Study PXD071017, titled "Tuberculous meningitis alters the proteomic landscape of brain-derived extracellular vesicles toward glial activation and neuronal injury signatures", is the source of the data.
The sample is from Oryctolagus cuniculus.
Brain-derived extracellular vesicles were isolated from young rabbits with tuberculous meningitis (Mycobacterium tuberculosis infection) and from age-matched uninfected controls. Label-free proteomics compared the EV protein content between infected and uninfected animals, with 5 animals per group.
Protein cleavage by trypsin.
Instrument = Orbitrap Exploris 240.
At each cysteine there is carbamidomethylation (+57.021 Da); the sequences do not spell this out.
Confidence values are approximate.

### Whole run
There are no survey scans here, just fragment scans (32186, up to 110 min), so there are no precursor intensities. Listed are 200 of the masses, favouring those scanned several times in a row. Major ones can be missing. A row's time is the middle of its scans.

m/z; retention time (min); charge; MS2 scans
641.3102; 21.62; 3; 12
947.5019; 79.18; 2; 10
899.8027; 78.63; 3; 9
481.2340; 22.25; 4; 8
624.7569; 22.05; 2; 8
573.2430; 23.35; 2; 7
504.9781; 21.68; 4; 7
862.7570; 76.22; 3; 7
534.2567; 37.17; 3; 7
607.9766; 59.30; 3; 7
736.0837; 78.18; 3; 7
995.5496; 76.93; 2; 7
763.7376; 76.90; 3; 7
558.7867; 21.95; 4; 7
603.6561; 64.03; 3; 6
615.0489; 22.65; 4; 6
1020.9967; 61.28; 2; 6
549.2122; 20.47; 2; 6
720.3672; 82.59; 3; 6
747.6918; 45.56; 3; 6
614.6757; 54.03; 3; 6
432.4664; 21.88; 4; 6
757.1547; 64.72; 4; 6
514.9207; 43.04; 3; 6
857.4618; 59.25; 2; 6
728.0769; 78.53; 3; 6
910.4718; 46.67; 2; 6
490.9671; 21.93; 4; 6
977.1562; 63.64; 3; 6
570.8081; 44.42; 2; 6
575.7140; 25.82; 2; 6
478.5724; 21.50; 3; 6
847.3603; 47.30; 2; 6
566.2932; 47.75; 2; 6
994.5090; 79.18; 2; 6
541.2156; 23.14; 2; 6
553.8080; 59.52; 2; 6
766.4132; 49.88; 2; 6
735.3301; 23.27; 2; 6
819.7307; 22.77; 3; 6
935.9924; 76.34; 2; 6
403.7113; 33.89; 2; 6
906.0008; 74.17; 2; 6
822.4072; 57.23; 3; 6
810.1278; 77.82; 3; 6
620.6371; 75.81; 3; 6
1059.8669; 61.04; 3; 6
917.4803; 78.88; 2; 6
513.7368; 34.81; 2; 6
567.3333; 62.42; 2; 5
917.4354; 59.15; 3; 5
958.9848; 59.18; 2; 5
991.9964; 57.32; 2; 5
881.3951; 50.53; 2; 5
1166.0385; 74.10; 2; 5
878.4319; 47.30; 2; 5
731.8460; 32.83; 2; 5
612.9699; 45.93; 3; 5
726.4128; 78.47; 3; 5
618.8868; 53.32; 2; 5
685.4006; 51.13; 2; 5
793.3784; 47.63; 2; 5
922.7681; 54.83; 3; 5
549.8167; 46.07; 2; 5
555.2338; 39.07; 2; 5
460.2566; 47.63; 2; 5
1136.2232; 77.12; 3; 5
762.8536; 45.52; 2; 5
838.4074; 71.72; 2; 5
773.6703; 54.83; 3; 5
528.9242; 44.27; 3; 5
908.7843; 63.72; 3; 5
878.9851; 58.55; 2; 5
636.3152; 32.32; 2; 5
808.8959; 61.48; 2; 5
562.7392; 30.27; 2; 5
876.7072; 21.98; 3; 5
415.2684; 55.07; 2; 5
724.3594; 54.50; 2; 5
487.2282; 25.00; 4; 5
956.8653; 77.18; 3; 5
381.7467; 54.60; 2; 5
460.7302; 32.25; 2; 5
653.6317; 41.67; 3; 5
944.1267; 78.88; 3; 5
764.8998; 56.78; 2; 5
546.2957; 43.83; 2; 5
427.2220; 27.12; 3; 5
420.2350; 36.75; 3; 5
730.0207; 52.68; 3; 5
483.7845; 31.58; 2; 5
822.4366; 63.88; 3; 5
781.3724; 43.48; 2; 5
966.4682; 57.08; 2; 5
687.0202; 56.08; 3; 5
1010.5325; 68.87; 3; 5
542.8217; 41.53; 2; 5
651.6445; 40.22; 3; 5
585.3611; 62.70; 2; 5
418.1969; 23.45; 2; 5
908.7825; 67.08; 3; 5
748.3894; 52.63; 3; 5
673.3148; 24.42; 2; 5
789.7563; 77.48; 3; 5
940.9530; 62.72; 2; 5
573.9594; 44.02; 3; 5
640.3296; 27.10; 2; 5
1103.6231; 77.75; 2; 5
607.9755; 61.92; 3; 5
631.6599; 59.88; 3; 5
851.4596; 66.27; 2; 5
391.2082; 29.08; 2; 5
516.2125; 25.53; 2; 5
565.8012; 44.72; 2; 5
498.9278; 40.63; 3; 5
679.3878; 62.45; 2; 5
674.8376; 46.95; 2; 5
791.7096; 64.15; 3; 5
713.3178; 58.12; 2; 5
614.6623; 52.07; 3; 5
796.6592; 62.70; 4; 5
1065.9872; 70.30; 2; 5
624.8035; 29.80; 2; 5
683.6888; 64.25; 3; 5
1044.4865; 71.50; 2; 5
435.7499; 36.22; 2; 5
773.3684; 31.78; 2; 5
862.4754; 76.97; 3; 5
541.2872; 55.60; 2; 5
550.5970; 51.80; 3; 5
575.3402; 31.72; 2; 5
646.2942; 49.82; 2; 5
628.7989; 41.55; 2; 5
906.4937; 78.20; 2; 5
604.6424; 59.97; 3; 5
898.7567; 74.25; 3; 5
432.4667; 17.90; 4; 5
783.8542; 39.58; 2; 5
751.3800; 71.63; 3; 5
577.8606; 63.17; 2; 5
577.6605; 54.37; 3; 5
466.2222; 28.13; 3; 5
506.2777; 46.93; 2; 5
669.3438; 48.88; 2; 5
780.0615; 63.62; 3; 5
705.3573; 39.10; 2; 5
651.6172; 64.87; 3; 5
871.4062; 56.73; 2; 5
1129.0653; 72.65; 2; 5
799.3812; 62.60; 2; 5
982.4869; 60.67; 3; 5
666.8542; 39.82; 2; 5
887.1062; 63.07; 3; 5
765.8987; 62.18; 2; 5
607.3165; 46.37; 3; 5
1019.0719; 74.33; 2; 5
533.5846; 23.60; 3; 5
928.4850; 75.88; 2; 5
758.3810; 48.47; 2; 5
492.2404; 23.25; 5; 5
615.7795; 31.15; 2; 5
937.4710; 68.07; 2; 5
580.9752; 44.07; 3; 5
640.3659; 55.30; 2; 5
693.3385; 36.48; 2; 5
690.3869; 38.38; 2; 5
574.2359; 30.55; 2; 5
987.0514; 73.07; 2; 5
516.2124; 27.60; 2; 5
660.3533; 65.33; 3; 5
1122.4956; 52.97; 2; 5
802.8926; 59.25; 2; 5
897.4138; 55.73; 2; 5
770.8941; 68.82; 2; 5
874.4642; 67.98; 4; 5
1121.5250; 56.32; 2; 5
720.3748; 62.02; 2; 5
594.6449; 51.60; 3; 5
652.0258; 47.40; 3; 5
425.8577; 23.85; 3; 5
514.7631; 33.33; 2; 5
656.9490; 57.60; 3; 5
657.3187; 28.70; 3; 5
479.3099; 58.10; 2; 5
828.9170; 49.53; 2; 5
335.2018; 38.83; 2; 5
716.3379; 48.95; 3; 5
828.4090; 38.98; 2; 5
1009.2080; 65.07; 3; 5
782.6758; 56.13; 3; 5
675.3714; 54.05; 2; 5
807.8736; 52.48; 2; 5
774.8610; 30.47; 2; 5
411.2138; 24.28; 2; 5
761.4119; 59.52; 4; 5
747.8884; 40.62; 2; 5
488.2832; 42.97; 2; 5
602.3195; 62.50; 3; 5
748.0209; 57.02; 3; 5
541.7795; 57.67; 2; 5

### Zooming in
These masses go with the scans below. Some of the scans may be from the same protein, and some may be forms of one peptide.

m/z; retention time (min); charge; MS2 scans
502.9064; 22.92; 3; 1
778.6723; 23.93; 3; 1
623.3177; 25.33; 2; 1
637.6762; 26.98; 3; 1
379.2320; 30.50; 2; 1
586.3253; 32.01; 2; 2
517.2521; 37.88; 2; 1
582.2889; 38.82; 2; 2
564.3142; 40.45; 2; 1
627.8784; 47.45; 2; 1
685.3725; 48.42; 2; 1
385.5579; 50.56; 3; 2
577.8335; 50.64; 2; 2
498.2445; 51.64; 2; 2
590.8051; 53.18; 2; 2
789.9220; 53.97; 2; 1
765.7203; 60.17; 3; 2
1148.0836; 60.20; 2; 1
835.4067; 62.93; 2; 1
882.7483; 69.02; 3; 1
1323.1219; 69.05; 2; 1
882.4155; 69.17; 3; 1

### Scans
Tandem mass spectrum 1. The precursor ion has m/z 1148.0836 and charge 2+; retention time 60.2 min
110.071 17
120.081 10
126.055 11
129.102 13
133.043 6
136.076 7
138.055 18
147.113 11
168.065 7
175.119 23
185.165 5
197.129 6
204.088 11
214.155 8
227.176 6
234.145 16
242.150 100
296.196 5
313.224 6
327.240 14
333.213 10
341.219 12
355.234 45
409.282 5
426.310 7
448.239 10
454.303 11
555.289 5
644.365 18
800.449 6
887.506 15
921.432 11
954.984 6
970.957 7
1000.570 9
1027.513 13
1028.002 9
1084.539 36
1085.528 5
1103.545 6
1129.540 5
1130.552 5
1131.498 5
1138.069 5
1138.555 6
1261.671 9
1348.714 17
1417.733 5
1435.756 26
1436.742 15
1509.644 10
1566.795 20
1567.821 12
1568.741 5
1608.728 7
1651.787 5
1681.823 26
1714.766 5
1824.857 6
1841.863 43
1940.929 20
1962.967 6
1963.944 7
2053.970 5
Interpreted peaks:
- y1, 147.11
- y2, 234.15
- y3, 333.21
- y4, 448.24
- y6, 644.37
- y7, 800.45
- y8, 887.51
- y9, 1000.57
- y11, 1261.67
- y12, 1348.71
- y13, 1435.76
- y14, 1566.80
- y15, 1681.82
- y16, 1841.86
- y16^2, 921.43
- y17, 1940.93
- y17^2, 970.96
- y18, 2053.97
- y18^2, 1027.51
- b3, 242.15
- b4, 355.23
- b5, 454.30
- b15, 1651.79
- b18, 1962.97
- y1-H2O, 129.10
- y13-H2O, 1417.73
- y16-NH3, 1824.86
- b11-NH3, 1131.50
- a3, 214.16
- a4, 327.24
- a5, 426.31
- PV internal, 197.13
- IL internal, 227.18
- Imm-F, 120.08
- Imm-C(cam), 133.04
Proposed sequence: GAILVCDMSSNFLSRPVDVSK - near certain, 99%

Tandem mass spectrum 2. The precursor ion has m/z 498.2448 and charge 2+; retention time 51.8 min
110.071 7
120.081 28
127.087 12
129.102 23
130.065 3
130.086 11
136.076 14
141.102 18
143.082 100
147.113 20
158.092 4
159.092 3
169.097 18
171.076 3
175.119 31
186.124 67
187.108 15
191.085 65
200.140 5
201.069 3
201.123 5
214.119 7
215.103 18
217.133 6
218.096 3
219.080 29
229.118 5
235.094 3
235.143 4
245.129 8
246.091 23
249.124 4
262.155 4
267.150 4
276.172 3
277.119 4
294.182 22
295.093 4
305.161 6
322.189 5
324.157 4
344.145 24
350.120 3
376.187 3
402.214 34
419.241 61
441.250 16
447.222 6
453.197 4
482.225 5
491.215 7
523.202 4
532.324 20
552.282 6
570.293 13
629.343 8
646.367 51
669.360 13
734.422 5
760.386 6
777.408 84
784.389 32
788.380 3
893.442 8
Interpreted peaks:
- y1, 175.12
- y2, 322.19
- y3, 419.24
- y4, 532.32
- y5, 646.37
- y6, 777.41
- b2, 219.08
- b3, 350.12
- y1-NH3, 158.09
- y2-NH3, 305.16
- y3-NH3, 402.21
- y5-NH3, 629.34
- y6-NH3, 760.39
- b2-H2O, 201.07
- a2, 191.09
- PF-CO internal, 217.13
- MN-CO internal, 218.10
- PF internal, 245.13
- MN internal, 246.09
- Imm-F, 120.08
Proposed sequence: SMMNIPFR - near certain, 99%

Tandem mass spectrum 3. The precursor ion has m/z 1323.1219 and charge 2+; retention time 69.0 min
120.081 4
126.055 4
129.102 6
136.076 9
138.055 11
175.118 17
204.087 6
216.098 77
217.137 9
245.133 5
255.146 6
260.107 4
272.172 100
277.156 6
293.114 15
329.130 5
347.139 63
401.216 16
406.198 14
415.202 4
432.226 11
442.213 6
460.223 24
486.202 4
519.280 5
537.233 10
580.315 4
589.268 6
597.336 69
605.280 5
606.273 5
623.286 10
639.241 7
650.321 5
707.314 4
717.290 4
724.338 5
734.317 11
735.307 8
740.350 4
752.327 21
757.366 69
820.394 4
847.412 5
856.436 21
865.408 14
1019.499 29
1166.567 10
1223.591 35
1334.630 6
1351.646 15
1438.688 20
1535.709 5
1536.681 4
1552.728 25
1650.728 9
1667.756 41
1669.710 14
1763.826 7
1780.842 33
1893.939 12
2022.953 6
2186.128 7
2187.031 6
Interpreted peaks:
- y1, 175.12
- y2, 272.17
- y3, 401.22
- y5, 597.34
- y6, 757.37
- y7, 856.44
- y8, 1019.50
- y9, 1166.57
- y10, 1223.59
- y11, 1351.65
- y12, 1438.69
- y13, 1552.73
- y14, 1667.76
- y15, 1780.84
- y16, 1893.94
- y17, 2022.95
- b2, 216.10
- b3, 347.14
- b4, 460.22
- b5, 623.29
- b6, 752.33
- b7, 865.41
- y2-NH3, 255.15
- y5-NH3, 580.32
- y11-NH3, 1334.63
- y13-NH3, 1535.71
- y14-NH3, 1650.73
- y15-NH3, 1763.83
- b3-H2O, 329.13
- b4-H2O, 442.21
- b5-H2O, 605.28
- b6-H2O, 734.32
- b6-NH3, 735.31
- b7-H2O, 847.41
- a4, 432.23
- a6, 724.34
- MI-CO internal, 217.14
- MI internal, 245.13
- QM internal, 260.11
- IY internal, 277.16
- YE internal, 293.11
- IYE internal, 406.20
- CPVE internal, 486.20
- IYEI internal, 519.28
- Imm-F, 120.08
- Imm-Y, 136.08
Proposed sequence: SQMIYEIIDNSQGFYVCPVEPR - near certain, 99%

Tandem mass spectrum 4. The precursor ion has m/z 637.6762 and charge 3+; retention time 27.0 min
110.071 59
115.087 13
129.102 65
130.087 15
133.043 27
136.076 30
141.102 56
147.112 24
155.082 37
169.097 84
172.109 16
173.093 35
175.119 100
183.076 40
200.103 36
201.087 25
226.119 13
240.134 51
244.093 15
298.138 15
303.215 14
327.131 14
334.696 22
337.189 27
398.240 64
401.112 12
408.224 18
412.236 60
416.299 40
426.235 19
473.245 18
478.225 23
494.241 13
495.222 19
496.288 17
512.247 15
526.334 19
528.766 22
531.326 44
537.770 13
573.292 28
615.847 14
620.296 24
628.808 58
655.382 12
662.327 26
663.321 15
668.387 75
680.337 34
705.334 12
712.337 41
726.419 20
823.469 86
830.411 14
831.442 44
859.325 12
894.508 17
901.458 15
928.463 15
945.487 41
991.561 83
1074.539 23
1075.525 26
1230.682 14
Interpreted peaks:
- y1, 147.11
- y4, 398.24
- y5, 526.33
- y6, 655.38
- y7, 726.42
- y8, 823.47
- y8^2, 412.24
- y9, 894.51
- y10, 991.56
- y10^2, 496.29
- y13, 1230.68
- y13^2, 615.85
- b2, 200.10
- b6, 512.25
- b8, 680.34
- y1-H2O, 129.10
- y1-NH3, 130.09
- b2-NH3, 183.08
- b4-NH3, 327.13
- b6-H2O, 494.24
- b6-NH3, 495.22
- b8-H2O, 662.33
- b10-H2O, 830.41
- b11-H2O, 901.46
- a2, 172.11
- GPA internal, 226.12
- APA internal, 240.13
- PAE internal, 298.14
- PAPA internal, 337.19
- PAPAA internal, 408.22
- PAEK internal, 426.24
Proposed sequence: QASGPAPAPAAPAPAEKPGPK with an M+1 precursor - near certain, 99%

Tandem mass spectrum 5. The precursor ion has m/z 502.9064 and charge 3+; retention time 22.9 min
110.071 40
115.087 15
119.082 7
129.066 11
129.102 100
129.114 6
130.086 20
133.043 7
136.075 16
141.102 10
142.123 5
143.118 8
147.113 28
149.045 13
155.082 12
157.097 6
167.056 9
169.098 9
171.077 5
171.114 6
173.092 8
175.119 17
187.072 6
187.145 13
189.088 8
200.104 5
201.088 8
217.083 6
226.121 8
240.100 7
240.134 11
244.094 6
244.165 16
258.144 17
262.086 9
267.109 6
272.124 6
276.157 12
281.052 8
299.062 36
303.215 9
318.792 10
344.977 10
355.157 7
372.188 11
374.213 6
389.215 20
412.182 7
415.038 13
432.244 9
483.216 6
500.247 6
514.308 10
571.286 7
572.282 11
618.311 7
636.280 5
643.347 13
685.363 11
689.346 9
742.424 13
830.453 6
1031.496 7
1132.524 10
Interpreted peaks:
- y1, 147.11
- y2, 244.17
- y4, 514.31
- y5, 643.35
- y6, 742.42
- y8, 1031.50
- y9, 1132.52
- y1-H2O, 129.10
- y1-NH3, 130.09
- a2, 187.15
- Imm-R, 129.11
- Imm-C(cam), 133.04
Proposed sequence: ITCTCEVENRPK - near certain, 99%

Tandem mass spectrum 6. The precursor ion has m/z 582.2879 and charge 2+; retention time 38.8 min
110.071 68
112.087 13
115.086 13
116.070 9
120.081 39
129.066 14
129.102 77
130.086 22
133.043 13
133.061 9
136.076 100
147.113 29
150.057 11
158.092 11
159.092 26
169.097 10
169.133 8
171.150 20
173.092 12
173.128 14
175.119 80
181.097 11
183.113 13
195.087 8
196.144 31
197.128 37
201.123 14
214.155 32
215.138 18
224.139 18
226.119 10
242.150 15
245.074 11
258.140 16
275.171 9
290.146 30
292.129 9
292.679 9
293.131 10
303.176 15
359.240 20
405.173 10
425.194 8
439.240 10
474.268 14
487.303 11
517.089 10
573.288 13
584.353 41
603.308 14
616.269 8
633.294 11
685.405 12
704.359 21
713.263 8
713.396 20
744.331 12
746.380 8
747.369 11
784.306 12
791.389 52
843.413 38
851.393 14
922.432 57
Interpreted peaks:
- y1, 175.12
- y3, 359.24
- y4, 474.27
- y5, 603.31
- y6, 704.36
- y7, 791.39
- y8, 922.43
- b2, 242.15
- y1-NH3, 158.09
- b2-H2O, 224.14
- a2, 214.16
- precursor-H2O^2, 573.29
- Imm-R-NH3, 112.09
Proposed sequence: QLMSTEDALR - near certain, 99%

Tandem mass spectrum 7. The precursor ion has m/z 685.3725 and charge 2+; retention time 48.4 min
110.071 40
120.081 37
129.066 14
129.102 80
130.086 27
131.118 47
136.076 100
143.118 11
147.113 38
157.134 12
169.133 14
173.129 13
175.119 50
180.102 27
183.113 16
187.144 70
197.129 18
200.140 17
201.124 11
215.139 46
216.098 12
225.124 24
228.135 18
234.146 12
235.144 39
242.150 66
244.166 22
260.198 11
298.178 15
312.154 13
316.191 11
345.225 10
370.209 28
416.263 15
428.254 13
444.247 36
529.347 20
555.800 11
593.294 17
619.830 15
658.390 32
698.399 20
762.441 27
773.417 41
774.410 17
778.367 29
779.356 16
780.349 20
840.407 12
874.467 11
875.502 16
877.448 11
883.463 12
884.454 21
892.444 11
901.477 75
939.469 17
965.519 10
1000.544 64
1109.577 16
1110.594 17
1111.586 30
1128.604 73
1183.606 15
Interpreted peaks:
- y1, 175.12
- y3, 345.23
- y4, 416.26
- y5, 529.35
- y6, 658.39
- y7, 773.42
- y8, 901.48
- y9, 1000.54
- y10, 1128.60
- b2, 242.15
- b3, 370.21
- y8-H2O, 883.46
- y8-NH3, 884.45
- y10-H2O, 1110.59
- y10-NH3, 1111.59
- y10-H2O^2, 555.80
- y11-H2O^2, 619.83
- b2-NH3, 225.12
Proposed sequence: LQQVQDELAGLR - near certain, 99%

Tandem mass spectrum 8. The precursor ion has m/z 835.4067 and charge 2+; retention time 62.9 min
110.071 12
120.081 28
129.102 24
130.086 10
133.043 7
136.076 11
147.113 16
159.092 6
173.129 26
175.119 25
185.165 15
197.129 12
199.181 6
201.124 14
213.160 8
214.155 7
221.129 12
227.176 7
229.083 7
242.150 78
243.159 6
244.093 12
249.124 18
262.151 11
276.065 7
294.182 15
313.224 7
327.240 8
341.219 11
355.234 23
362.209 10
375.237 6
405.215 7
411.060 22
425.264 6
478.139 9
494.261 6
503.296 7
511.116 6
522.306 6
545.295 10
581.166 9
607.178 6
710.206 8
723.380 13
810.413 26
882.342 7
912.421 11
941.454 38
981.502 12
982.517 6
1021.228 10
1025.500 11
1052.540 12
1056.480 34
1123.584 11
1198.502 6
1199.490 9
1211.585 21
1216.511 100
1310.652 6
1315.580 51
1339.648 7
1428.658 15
Relative to scan 1, this peptide measures about 625.35 Da lighter. The peaks in common include that scan's b3 and b4. Moved by the same mass: that scan's y8 to 262.15 (y2 here), y13 to 810.41 (y7 here), y14 to 941.45 (y8 here), y15 to 1056.48 (y9 here), y16 to 1216.51 (y10 here).
Interpreted peaks:
- y1, 175.12
- y2, 262.15
- y3, 375.24
- y4, 522.31
- y6, 723.38
- y7, 810.41
- y8, 941.45
- y9, 1056.48
- y10, 1216.51
- y11, 1315.58
- y12, 1428.66
- b3, 242.15
- b4, 355.23
- y10-H2O, 1198.50
- y10-NH3, 1199.49
- a3, 214.16
- a4, 327.24
- LS-CO internal, 173.13
- LV-CO internal, 185.17
- IL-CO internal, 199.18
- LS internal, 201.12
- LV internal, 213.16
- IL internal, 227.18
- CD internal, 276.07
- Imm-F, 120.08
- Imm-C(cam), 133.04
Proposed sequence: GAILVCDMSSNFLSR - near certain, 99%

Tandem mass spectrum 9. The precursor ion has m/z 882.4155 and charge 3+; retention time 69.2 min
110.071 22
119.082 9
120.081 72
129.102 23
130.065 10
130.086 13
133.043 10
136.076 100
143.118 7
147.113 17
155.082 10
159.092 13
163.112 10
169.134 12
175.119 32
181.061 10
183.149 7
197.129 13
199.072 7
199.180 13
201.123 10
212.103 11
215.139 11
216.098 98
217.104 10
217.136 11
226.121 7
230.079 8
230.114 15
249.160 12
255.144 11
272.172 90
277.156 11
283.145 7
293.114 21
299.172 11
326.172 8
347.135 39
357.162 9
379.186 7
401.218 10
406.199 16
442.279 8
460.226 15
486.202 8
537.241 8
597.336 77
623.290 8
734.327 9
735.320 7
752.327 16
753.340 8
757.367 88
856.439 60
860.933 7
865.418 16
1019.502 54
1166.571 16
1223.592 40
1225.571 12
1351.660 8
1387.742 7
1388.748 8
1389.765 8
Same neutral mass as scan 3, at another charge and at about the same time. Recurring here: that scan's y3, y5, y6, y7, y8, y9, y10 and y11.
Interpreted peaks:
- y1, 175.12
- y2, 272.17
- y3, 401.22
- y5, 597.34
- y5^2, 299.17
- y6, 757.37
- y6^2, 379.19
- y7, 856.44
- y8, 1019.50
- y9, 1166.57
- y10, 1223.59
- y11, 1351.66
- b2, 216.10
- b3, 347.14
- b4, 460.23
- b5, 623.29
- b6, 752.33
- b7, 865.42
- y2-NH3, 255.14
- b2-NH3, 199.07
- b6-H2O, 734.33
- PV-CO internal, 169.13
- PV internal, 197.13
- DN internal, 230.08
- IY-CO internal, 249.16
- IY internal, 277.16
- YE internal, 293.11
- PVE internal, 326.17
- VCP internal, 357.16
- IYE internal, 406.20
- CPVE internal, 486.20
- MIYE internal, 537.24
- Imm-F, 120.08
- Imm-C(cam), 133.04
- Imm-Y, 136.08
Proposed sequence: SQMIYEIIDNSQGFYVCPVEPR - near certain, 99%

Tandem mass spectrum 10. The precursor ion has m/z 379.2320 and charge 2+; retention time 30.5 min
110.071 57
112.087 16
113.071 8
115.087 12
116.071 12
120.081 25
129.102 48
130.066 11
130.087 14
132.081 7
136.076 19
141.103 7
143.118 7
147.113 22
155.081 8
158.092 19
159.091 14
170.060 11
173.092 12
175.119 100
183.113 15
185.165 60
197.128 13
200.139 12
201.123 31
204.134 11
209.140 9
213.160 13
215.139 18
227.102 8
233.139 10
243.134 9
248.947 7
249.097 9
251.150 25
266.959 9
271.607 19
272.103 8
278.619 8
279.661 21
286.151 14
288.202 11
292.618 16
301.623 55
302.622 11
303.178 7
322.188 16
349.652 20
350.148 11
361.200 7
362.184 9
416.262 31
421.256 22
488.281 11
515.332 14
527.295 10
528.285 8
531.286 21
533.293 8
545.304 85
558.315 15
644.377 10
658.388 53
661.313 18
Interpreted peaks:
- y1, 175.12
- y3, 303.18
- y4, 416.26
- y5, 545.30
- y6, 658.39
- b2, 213.16
- y1-NH3, 158.09
- y3-NH3, 286.15
- y5-H2O, 527.30
- a2, 185.17
- Imm-R-NH3, 112.09
Proposed sequence: VIELGAR - likely, 70% or VIEIAGR - long shot, 15%
More than one peptide fits the precursor and some of the fragments.

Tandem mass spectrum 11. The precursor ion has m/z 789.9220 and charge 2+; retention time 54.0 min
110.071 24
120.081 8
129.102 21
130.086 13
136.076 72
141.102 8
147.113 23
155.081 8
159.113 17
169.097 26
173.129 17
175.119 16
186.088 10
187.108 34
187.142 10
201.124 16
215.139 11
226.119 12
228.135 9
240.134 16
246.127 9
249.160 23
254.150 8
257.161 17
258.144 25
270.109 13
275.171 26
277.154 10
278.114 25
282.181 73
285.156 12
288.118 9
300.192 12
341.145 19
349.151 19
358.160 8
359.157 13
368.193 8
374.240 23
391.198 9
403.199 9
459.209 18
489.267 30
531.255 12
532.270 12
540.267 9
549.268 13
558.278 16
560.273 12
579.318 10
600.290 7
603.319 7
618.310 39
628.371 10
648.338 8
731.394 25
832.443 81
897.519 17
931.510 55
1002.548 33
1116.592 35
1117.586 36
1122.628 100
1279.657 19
Interpreted peaks:
- y1, 147.11
- y2, 275.17
- y3, 374.24
- y4, 489.27
- y5, 618.31
- y6, 731.39
- y7, 832.44
- y8, 931.51
- y9, 1002.55
- y10, 1116.59
- y11, 1279.66
- b2, 187.11
- b3, 300.19
- b6, 648.34
- y1-H2O, 129.10
- y1-NH3, 130.09
- y2-H2O, 257.16
- y2-NH3, 258.14
- b2-H2O, 169.10
- b3-H2O, 282.18
- b5-NH3, 560.27
- a2, 159.11
- SL-CO internal, 173.13
- NA internal, 186.09
- TI-CO internal, 187.14
- SL internal, 201.12
- TI internal, 215.14
- VQ internal, 228.14
- LY-CO internal, 249.16
- LY internal, 277.15
- YN internal, 278.11
- NAV internal, 285.16
- YNA internal, 349.15
- IED internal, 358.16
- LYN internal, 391.20
- TIED internal, 459.21
- Imm-Y, 136.08
- y10 M+1, 1117.59
Proposed sequence: VSLYNAVTIEDVQK - near certain, 99%

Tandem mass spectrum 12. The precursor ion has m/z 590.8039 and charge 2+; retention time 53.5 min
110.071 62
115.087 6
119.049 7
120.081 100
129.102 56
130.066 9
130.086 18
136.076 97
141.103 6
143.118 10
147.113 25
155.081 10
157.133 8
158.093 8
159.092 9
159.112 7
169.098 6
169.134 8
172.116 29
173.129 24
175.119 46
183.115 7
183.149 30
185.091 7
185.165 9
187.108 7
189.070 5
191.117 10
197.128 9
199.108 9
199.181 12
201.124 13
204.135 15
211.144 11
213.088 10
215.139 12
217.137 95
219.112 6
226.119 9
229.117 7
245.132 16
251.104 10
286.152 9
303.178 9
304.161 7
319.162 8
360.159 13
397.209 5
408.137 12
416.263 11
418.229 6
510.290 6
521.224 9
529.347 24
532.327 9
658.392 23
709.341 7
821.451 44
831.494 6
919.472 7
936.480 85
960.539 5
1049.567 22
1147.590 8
Interpreted peaks:
- y1, 175.12
- y2, 303.18
- y3, 416.26
- y4, 529.35
- y5, 658.39
- y6, 821.45
- y7, 936.48
- y8, 1049.57
- b2, 245.13
- b3, 360.16
- y1-NH3, 158.09
- y2-NH3, 286.15
- a2, 217.14
- LD-CO internal, 201.12
- LD internal, 229.12
- LDYE internal, 521.22
- Imm-Y, 136.08
Proposed sequence: MLDYELLQR - near certain, 99%

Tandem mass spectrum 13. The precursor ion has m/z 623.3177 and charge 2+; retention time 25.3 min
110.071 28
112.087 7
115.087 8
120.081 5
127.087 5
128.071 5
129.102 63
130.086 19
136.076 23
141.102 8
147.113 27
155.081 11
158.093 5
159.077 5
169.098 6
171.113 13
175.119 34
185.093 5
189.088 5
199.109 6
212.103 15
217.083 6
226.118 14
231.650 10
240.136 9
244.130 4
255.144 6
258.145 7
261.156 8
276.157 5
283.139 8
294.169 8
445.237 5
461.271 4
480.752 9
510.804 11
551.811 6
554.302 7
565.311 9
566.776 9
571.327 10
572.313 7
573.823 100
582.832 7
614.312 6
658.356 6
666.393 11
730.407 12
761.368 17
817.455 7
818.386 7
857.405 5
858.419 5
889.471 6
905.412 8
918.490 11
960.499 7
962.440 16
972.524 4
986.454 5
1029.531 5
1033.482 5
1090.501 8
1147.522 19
Interpreted peaks:
- y1, 147.11
- y2, 276.16
- y7, 761.37
- y8, 889.47
- y8^2, 445.24
- y9, 960.50
- y9^2, 480.75
- y11^2, 566.78
- b2, 171.11
- b9, 857.41
- y1-H2O, 129.10
- y1-NH3, 130.09
- a3, 258.15
- precursor-H2O^2, 614.31
Proposed sequence: IGN(deam)AKGDEALEK - near certain, 99%

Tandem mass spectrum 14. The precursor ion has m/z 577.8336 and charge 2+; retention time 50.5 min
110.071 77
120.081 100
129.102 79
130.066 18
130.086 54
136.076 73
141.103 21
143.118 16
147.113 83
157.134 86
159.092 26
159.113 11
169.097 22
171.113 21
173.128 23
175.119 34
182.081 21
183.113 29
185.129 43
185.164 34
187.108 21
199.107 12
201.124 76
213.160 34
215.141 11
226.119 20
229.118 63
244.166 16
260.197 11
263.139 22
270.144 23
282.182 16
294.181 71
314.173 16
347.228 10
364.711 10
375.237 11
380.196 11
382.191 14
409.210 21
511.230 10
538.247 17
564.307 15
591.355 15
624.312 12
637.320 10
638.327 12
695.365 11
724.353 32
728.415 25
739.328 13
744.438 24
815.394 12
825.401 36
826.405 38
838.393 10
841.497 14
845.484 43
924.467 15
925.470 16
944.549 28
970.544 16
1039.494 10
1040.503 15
Interpreted peaks:
- y1, 147.11
- y2, 260.20
- y3, 347.23
- y5, 591.36
- y6, 728.42
- y6^2, 364.71
- y7, 841.50
- y8, 970.54
- b2, 185.13
- b3, 314.17
- b5, 564.31
- b6, 695.37
- y1-H2O, 129.10
- y1-NH3, 130.09
- a2, 157.13
- ELH internal, 380.20
- LHM internal, 382.19
- Imm-H, 110.07
Proposed sequence: ALELHMISLK - near certain, 99%

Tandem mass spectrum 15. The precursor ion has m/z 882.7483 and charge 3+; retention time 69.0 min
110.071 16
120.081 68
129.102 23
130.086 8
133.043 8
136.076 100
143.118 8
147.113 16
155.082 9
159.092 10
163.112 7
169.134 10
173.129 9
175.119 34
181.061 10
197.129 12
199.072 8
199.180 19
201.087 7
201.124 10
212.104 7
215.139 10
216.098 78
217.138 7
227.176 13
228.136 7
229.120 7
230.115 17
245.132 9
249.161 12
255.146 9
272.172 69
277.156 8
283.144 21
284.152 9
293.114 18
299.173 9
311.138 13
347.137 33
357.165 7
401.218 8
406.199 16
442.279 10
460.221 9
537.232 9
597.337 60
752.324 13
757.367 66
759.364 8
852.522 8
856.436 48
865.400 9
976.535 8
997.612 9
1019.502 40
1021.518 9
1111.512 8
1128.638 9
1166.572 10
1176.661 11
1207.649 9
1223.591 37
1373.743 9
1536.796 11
Interpreted peaks:
- y1, 175.12
- y2, 272.17
- y3, 401.22
- y5, 597.34
- y5^2, 299.17
- y6, 757.37
- y7, 856.44
- y8, 1019.50
- y9, 1166.57
- y10, 1223.59
- b2, 216.10
- b3, 347.14
- b4, 460.22
- b6, 752.32
- y2-NH3, 255.15
- b2-NH3, 199.07
- PV-CO internal, 169.13
- PV internal, 197.13
- II-CO internal, 199.18
- ID-CO internal, 201.12
- MI-CO internal, 217.14
- II internal, 227.18
- ID internal, 229.12
- MI internal, 245.13
- IY-CO internal, 249.16
- IY internal, 277.16
- FY-CO internal, 283.14
- YE internal, 293.11
- FY internal, 311.14
- IYE internal, 406.20
- Imm-F, 120.08
- Imm-C(cam), 133.04
- Imm-Y, 136.08
Proposed sequence: SQMIYEIIDNSQGFYVCPVEPR with an M+1 precursor - likely, 65% or SQMIYEIIDN(deam)SQGFYVCPVEPR - long shot, 25% or SQMIYEIIDNSQ(deam)GFYVCPVEPR - long shot, 5%
The 1 Da shift has two readings: isotope or deamidation.

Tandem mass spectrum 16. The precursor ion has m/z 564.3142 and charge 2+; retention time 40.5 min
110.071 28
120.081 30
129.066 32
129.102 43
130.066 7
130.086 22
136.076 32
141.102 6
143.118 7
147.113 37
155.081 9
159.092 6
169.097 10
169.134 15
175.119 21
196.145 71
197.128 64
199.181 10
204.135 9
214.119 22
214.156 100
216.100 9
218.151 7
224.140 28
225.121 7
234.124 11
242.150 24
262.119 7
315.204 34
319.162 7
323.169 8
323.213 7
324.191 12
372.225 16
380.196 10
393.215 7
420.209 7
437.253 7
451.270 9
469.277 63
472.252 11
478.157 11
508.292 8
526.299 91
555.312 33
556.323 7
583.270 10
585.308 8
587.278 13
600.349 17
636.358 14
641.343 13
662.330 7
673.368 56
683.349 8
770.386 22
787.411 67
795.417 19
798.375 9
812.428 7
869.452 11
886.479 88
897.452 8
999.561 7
Interpreted peaks:
- y1, 147.11
- y2, 218.15
- y3, 315.20
- y4, 372.23
- y5, 469.28
- y6, 526.30
- y7, 673.37
- y8, 787.41
- y9, 886.48
- y10, 999.56
- b2, 242.15
- y1-H2O, 129.10
- y1-NH3, 130.09
- y8-NH3, 770.39
- y9-NH3, 869.45
- b2-H2O, 224.14
- b2-NH3, 225.12
- b3-NH3, 324.19
- b4-H2O, 437.25
- b5-NH3, 585.31
- b6-H2O, 641.34
- b8-H2O, 795.42
- a2, 214.16
- precursor-H2O^2, 555.31
- PA-CO internal, 141.10
- GP internal, 155.08
- PA internal, 169.10
- VN internal, 214.12
- NF-CO internal, 234.12
- NF internal, 262.12
- Imm-F, 120.08
Proposed sequence: QIVNFGPGPAK - near certain, 99%

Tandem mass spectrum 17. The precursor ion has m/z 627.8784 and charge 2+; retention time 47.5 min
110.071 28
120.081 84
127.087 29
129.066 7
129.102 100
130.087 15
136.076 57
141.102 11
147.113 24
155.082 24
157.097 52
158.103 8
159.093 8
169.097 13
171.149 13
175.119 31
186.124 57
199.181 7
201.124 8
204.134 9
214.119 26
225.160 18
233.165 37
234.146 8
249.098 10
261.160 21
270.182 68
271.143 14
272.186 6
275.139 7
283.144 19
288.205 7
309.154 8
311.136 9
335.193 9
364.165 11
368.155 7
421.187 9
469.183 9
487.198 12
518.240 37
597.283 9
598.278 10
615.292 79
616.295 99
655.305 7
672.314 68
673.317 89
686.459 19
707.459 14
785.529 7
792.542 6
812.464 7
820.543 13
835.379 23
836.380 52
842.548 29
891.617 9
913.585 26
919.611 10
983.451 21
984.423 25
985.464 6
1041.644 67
Interpreted peaks:
- y1, 175.12
- y6, 686.46
- y7, 785.53
- y8, 842.55
- y9, 913.59
- y11, 1041.64
- b2, 214.12
- b3, 271.14
- a2, 186.12
Proposed sequence: NVGAAGVTVVIVR - near certain, 99%
Looks chimeric with: GVLFYGPPGCGK, charge 2, m/z 626.31; its peaks: y1 147.11, b2 157.10, y2 204.13, b3 270.18, y3 364.17, y4 421.19, y5 518.24, y6 615.29, y7 672.31, y8 835.38

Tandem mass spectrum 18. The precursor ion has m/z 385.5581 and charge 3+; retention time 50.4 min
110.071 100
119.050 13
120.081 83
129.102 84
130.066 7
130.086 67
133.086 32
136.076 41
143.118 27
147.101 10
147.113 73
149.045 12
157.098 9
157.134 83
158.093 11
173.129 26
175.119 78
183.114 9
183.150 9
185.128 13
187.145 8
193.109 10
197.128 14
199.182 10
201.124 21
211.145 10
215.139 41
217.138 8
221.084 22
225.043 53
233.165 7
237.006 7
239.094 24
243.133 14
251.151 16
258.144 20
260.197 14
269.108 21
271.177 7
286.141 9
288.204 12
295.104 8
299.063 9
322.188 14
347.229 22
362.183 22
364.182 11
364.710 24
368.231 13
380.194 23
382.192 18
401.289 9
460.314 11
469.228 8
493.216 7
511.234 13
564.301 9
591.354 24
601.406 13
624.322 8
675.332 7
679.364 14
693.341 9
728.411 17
The same neutral mass as scan 14, in a different charge state and at about the same time. The peaks in common include scan 14's b2, y1, y2, y3, y5, y6 and y6^2.
Interpreted peaks:
- y1, 147.11
- y2, 260.20
- y3, 347.23
- y4, 460.31
- y5, 591.35
- y6, 728.41
- y6^2, 364.71
- b2, 185.13
- y1-H2O, 129.10
- y1-NH3, 130.09
- a2, 157.13
- ELH-H2O internal, 362.18
- ELH internal, 380.19
- LHM internal, 382.19
- ELHM internal, 511.23
- Imm-H, 110.07
Proposed sequence: ALELHMISLK - near certain, 99%

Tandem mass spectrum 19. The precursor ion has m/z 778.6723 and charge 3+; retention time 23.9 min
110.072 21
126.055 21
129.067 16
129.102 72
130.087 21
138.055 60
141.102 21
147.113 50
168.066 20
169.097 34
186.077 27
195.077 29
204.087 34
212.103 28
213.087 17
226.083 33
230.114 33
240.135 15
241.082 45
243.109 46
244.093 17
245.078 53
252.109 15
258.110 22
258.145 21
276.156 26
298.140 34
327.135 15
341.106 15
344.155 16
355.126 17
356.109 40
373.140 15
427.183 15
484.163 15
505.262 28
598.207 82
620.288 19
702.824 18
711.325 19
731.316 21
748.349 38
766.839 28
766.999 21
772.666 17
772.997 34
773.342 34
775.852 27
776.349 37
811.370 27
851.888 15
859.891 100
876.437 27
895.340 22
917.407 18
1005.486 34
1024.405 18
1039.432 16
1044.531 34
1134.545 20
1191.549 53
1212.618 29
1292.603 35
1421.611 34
Interpreted peaks:
- y1, 147.11
- y2, 276.16
- y4, 505.26
- y5, 620.29
- y6, 748.35
- y7, 876.44
- y8, 1005.49
- y9, 1134.55
- y10, 1191.55
- y11, 1292.60
- y12^2, 711.33
- y13^2, 775.85
- y14^2, 811.37
- y15^2, 859.89
- b2, 258.11
- b3, 373.14
- y1-H2O, 129.10
- y1-NH3, 130.09
- y2-H2O, 258.15
- y6-NH3, 731.32
- y12-NH3^2, 702.82
- y13-H2O^2, 766.84
- b2-NH3, 241.08
- b3-H2O, 355.13
- b3-NH3, 356.11
- b4-H2O, 484.16
- b5-H2O, 598.21
- b8-H2O, 895.34
- b9-H2O, 1024.41
- a2, 230.11
- precursor-H2O^3, 772.67
- precursor-NH3^3, 773.00
- PA-CO internal, 141.10
- PA internal, 169.10
- NP internal, 212.10
- EN-H2O internal, 226.08
- EN internal, 244.09
- ED internal, 245.08
- PAE internal, 298.14
- PAEE internal, 427.18
- y13^2 M+1, 776.35
Proposed sequence: QEDENPAEETGEEKQDTQEK - very likely, 90%

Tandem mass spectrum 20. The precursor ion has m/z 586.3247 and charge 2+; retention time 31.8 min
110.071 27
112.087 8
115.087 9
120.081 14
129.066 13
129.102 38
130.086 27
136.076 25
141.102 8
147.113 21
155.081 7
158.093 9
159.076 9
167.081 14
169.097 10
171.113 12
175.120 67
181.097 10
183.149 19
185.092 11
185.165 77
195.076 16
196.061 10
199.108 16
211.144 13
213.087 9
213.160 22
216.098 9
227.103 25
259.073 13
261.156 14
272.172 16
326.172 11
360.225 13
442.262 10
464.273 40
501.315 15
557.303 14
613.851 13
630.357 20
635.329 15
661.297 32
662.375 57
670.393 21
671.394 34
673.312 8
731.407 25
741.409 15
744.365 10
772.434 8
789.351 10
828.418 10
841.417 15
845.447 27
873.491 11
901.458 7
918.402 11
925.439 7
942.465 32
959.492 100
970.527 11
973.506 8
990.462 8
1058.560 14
Interpreted peaks:
- y1, 175.12
- y4, 501.32
- y5, 630.36
- y6, 731.41
- y7, 845.45
- y8, 959.49
- y9, 1058.56
- b2, 213.16
- y1-NH3, 158.09
- y7-NH3, 828.42
- y8-NH3, 942.47
- a2, 185.17
- Imm-R-NH3, 112.09
Proposed sequence: IVNNTENLVR - near certain, 99%

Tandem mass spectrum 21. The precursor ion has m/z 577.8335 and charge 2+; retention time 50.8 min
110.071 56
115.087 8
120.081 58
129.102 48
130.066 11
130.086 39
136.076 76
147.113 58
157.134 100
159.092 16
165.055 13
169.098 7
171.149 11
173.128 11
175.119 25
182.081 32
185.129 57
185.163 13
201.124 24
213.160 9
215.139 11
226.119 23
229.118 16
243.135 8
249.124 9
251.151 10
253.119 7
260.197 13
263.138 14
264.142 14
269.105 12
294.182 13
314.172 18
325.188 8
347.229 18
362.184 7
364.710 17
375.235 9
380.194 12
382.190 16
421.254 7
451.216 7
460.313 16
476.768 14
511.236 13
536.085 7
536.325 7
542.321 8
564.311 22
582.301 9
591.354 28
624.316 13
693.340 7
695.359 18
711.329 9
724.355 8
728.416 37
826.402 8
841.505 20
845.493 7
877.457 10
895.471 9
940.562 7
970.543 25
Same neutral mass as scan 18, at another charge and at about the same time. The peaks in common include that scan's b2, y1, y2, y3, y4, y5, y6 and y6^2.
Interpreted peaks:
- y1, 147.11
- y2, 260.20
- y3, 347.23
- y4, 460.31
- y5, 591.35
- y6, 728.42
- y6^2, 364.71
- y7, 841.51
- y7^2, 421.25
- y8, 970.54
- y9^2, 542.32
- b2, 185.13
- b3, 314.17
- b5, 564.31
- b6, 695.36
- b8, 895.47
- y1-H2O, 129.10
- y1-NH3, 130.09
- y8-H2O^2, 476.77
- b8-H2O, 877.46
- a2, 157.13
- IS-CO internal, 173.13
- IS internal, 201.12
- LE-CO internal, 215.14
- LE internal, 243.14
- LH internal, 251.15
- HM internal, 269.11
- ELH-H2O internal, 362.18
- ELH internal, 380.19
- LHM internal, 382.19
- ELHM internal, 511.24
- Imm-H, 110.07
Proposed sequence: ALELHMISLK - near certain, 99%

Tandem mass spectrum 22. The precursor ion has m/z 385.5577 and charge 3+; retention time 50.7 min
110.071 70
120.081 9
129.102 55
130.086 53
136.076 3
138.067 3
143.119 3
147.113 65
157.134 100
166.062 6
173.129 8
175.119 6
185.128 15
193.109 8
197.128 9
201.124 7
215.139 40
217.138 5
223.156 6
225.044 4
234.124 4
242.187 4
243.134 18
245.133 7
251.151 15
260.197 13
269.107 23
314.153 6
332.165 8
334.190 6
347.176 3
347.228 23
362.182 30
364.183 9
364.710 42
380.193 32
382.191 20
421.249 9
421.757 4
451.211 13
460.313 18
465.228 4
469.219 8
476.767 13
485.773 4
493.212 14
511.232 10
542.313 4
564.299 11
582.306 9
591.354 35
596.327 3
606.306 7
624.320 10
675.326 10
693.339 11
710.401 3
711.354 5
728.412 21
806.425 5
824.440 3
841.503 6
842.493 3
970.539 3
The same neutral mass as scan 21, at another charge and at about the same time. Shared peaks include that scan's y4, y5, y6, y6^2, y7, y7^2, y8 and y9^2.
Interpreted peaks:
- y1, 147.11
- y2, 260.20
- y3, 347.23
- y4, 460.31
- y5, 591.35
- y6, 728.41
- y6^2, 364.71
- y7, 841.50
- y7^2, 421.25
- y8, 970.54
- y8^2, 485.77
- y9^2, 542.31
- b2, 185.13
- y1-H2O, 129.10
- y1-NH3, 130.09
- y2-H2O, 242.19
- y6-H2O, 710.40
- y8-H2O^2, 476.77
- a2, 157.13
- IS-CO internal, 173.13
- IS internal, 201.12
- LE-CO internal, 215.14
- MI-CO internal, 217.14
- LH-CO internal, 223.16
- LE internal, 243.13
- MI internal, 245.13
- LH internal, 251.15
- HM internal, 269.11
- MIS-H2O internal, 314.15
- MIS internal, 332.17
- ELH-H2O internal, 362.18
- ELH internal, 380.19
- LHM internal, 382.19
- HMIS internal, 469.22
- ELHM internal, 511.23
- Imm-H, 110.07
Proposed sequence: ALELHMISLK - near certain, 99%

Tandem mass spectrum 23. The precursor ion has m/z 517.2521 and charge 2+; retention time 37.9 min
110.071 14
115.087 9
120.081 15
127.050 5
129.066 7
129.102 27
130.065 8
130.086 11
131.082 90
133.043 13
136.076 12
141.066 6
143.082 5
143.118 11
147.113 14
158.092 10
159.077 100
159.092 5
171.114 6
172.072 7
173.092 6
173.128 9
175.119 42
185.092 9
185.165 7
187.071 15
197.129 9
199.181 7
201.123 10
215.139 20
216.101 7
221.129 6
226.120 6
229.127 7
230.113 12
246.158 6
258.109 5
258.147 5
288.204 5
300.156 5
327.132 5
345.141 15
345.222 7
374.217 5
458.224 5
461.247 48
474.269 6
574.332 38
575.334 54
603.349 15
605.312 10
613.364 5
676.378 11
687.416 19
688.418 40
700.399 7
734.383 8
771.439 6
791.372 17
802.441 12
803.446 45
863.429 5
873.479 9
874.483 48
Interpreted peaks:
- y1, 175.12
- y2, 288.20
- y3, 345.22
- y4, 474.27
- y5, 605.31
- y7, 791.37
- b3, 300.16
- y1-NH3, 158.09
- y4-NH3^2, 229.13
- a2, 215.14
Proposed sequence: EIGEMEGIR - very likely, 90%
Looks chimeric with: SAADLISQAR, charge 2, m/z 516.28; its peaks: b2 159.08, b3 230.11, y2 246.16, b4 345.14, y3 374.22, b5 458.22, y4 461.25, y5 574.33, y6 687.42, y7 802.44, y8 873.48

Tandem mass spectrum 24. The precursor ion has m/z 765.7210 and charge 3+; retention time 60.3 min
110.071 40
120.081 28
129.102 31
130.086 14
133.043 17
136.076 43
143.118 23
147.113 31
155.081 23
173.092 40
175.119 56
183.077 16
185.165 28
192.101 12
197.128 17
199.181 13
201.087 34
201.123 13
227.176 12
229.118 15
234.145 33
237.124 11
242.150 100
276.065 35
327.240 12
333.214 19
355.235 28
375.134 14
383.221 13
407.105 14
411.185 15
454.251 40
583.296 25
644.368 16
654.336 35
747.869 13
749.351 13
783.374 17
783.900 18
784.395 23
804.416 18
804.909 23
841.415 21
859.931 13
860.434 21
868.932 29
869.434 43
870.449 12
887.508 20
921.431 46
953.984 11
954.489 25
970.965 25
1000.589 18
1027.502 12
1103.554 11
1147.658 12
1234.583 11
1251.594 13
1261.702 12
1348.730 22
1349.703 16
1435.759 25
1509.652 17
The same neutral mass as scan 1, at another charge and at about the same time. The peaks in common include scan 1's y3, y6, y9, y12, y13, y16^2, y17^2 and y18^2.
Interpreted peaks:
- y1, 147.11
- y2, 234.15
- y3, 333.21
- y6, 644.37
- y9, 1000.59
- y10, 1147.66
- y11, 1261.70
- y12, 1348.73
- y13, 1435.76
- y14^2, 783.90
- y15^2, 841.42
- y16^2, 921.43
- y17^2, 970.97
- y18^2, 1027.50
- b3, 242.15
- b4, 355.24
- y1-H2O, 129.10
- y1-NH3, 130.09
- a4, 327.24
- VCD internal, 375.13
- CDM internal, 407.11
- Imm-F, 120.08
- Imm-C(cam), 133.04
- y14^2 M+1, 784.40
Proposed sequence: GAILVCDMSSNFLSRPVDVSK - near certain, 99%

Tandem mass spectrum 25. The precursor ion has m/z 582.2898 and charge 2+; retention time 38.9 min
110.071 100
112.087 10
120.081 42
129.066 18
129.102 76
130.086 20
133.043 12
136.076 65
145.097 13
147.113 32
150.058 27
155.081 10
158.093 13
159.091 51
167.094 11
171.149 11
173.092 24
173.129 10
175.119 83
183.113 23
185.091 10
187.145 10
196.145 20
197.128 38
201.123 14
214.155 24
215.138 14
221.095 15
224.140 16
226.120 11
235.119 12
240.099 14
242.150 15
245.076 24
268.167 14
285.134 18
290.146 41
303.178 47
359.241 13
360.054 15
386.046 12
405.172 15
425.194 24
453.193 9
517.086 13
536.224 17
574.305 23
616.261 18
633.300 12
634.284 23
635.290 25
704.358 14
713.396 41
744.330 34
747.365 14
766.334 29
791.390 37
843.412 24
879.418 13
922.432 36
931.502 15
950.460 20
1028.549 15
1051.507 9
The same precursor as scan 6 and at about the same time. Shared peaks include that scan's b2, y1, y3, y6, y7 and y8.
Interpreted peaks:
- y1, 175.12
- y3, 359.24
- y6, 704.36
- y7, 791.39
- y8, 922.43
- b2, 242.15
- y1-NH3, 158.09
- b2-H2O, 224.14
- a2, 214.16
- Imm-R-NH3, 112.09
Proposed sequence: QLMSTEDALR - near certain, 99%

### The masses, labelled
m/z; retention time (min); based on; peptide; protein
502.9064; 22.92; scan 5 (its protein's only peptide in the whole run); ITCTCEVENRPK; CHN1 (rests on one peptide)
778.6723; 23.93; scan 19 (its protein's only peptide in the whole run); QEDENPAEETGEEKQDTQEK; ENSA (rests on one peptide)
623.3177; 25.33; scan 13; IGN(deam)AKGDEALEK; PSAT1
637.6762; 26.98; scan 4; QASGPAPAPAAPAPAEKPGPK with an M+1 precursor; CLIP2
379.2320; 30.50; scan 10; VIELGAR (uncertain); -
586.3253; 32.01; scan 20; IVNNTENLVR; PSAT1
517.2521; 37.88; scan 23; EIGEMEGIR; CLIP2
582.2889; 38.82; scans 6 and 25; QLMSTEDALR; CLIP2
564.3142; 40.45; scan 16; QIVNFGPGPAK; PSAT1
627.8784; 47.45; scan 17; NVGAAGVTVVIVR; PSAT1
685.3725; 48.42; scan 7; LQQVQDELAGLR; CLIP2
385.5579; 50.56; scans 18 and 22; ALELHMISLK; PSAT1
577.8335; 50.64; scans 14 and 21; ALELHMISLK; PSAT1
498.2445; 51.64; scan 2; SMMNIPFR; PSAT1
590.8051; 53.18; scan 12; MLDYELLQR; CLIP2
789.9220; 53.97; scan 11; VSLYNAVTIEDVQK; PSAT1
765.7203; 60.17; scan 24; GAILVCDMSSNFLSRPVDVSK; PSAT1
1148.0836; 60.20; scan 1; GAILVCDMSSNFLSRPVDVSK; PSAT1
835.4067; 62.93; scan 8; GAILVCDMSSNFLSR; PSAT1
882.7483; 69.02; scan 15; SQMIYEIIDNSQGFYVCPVEPR with an M+1 precursor (uncertain); PSAT1
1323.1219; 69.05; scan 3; SQMIYEIIDNSQGFYVCPVEPR; PSAT1
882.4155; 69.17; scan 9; SQMIYEIIDNSQGFYVCPVEPR; PSAT1

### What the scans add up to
- Scans 1, 2, 3, 8, 9, 11, 13, 14, 15, 16, 17, 18, 20, 21, 22 and 24: 10 peptides of Phosphoserine aminotransferase (PSAT1, P10658). These scans cover residues 6-16, 52-61, 170-190, 201-213, 275-296, 299-318, 324-333 and 343-356 of its 370 residues.
- Scans 4, 6, 7, 12, 23 and 25: 5 peptides of CAP-Gly domain containing linker protein 2 (CLIP2, G1TE60). These scans cover residues 55-75, 653-661, 693-704, 767-775 and 946-955 of its 981 residues.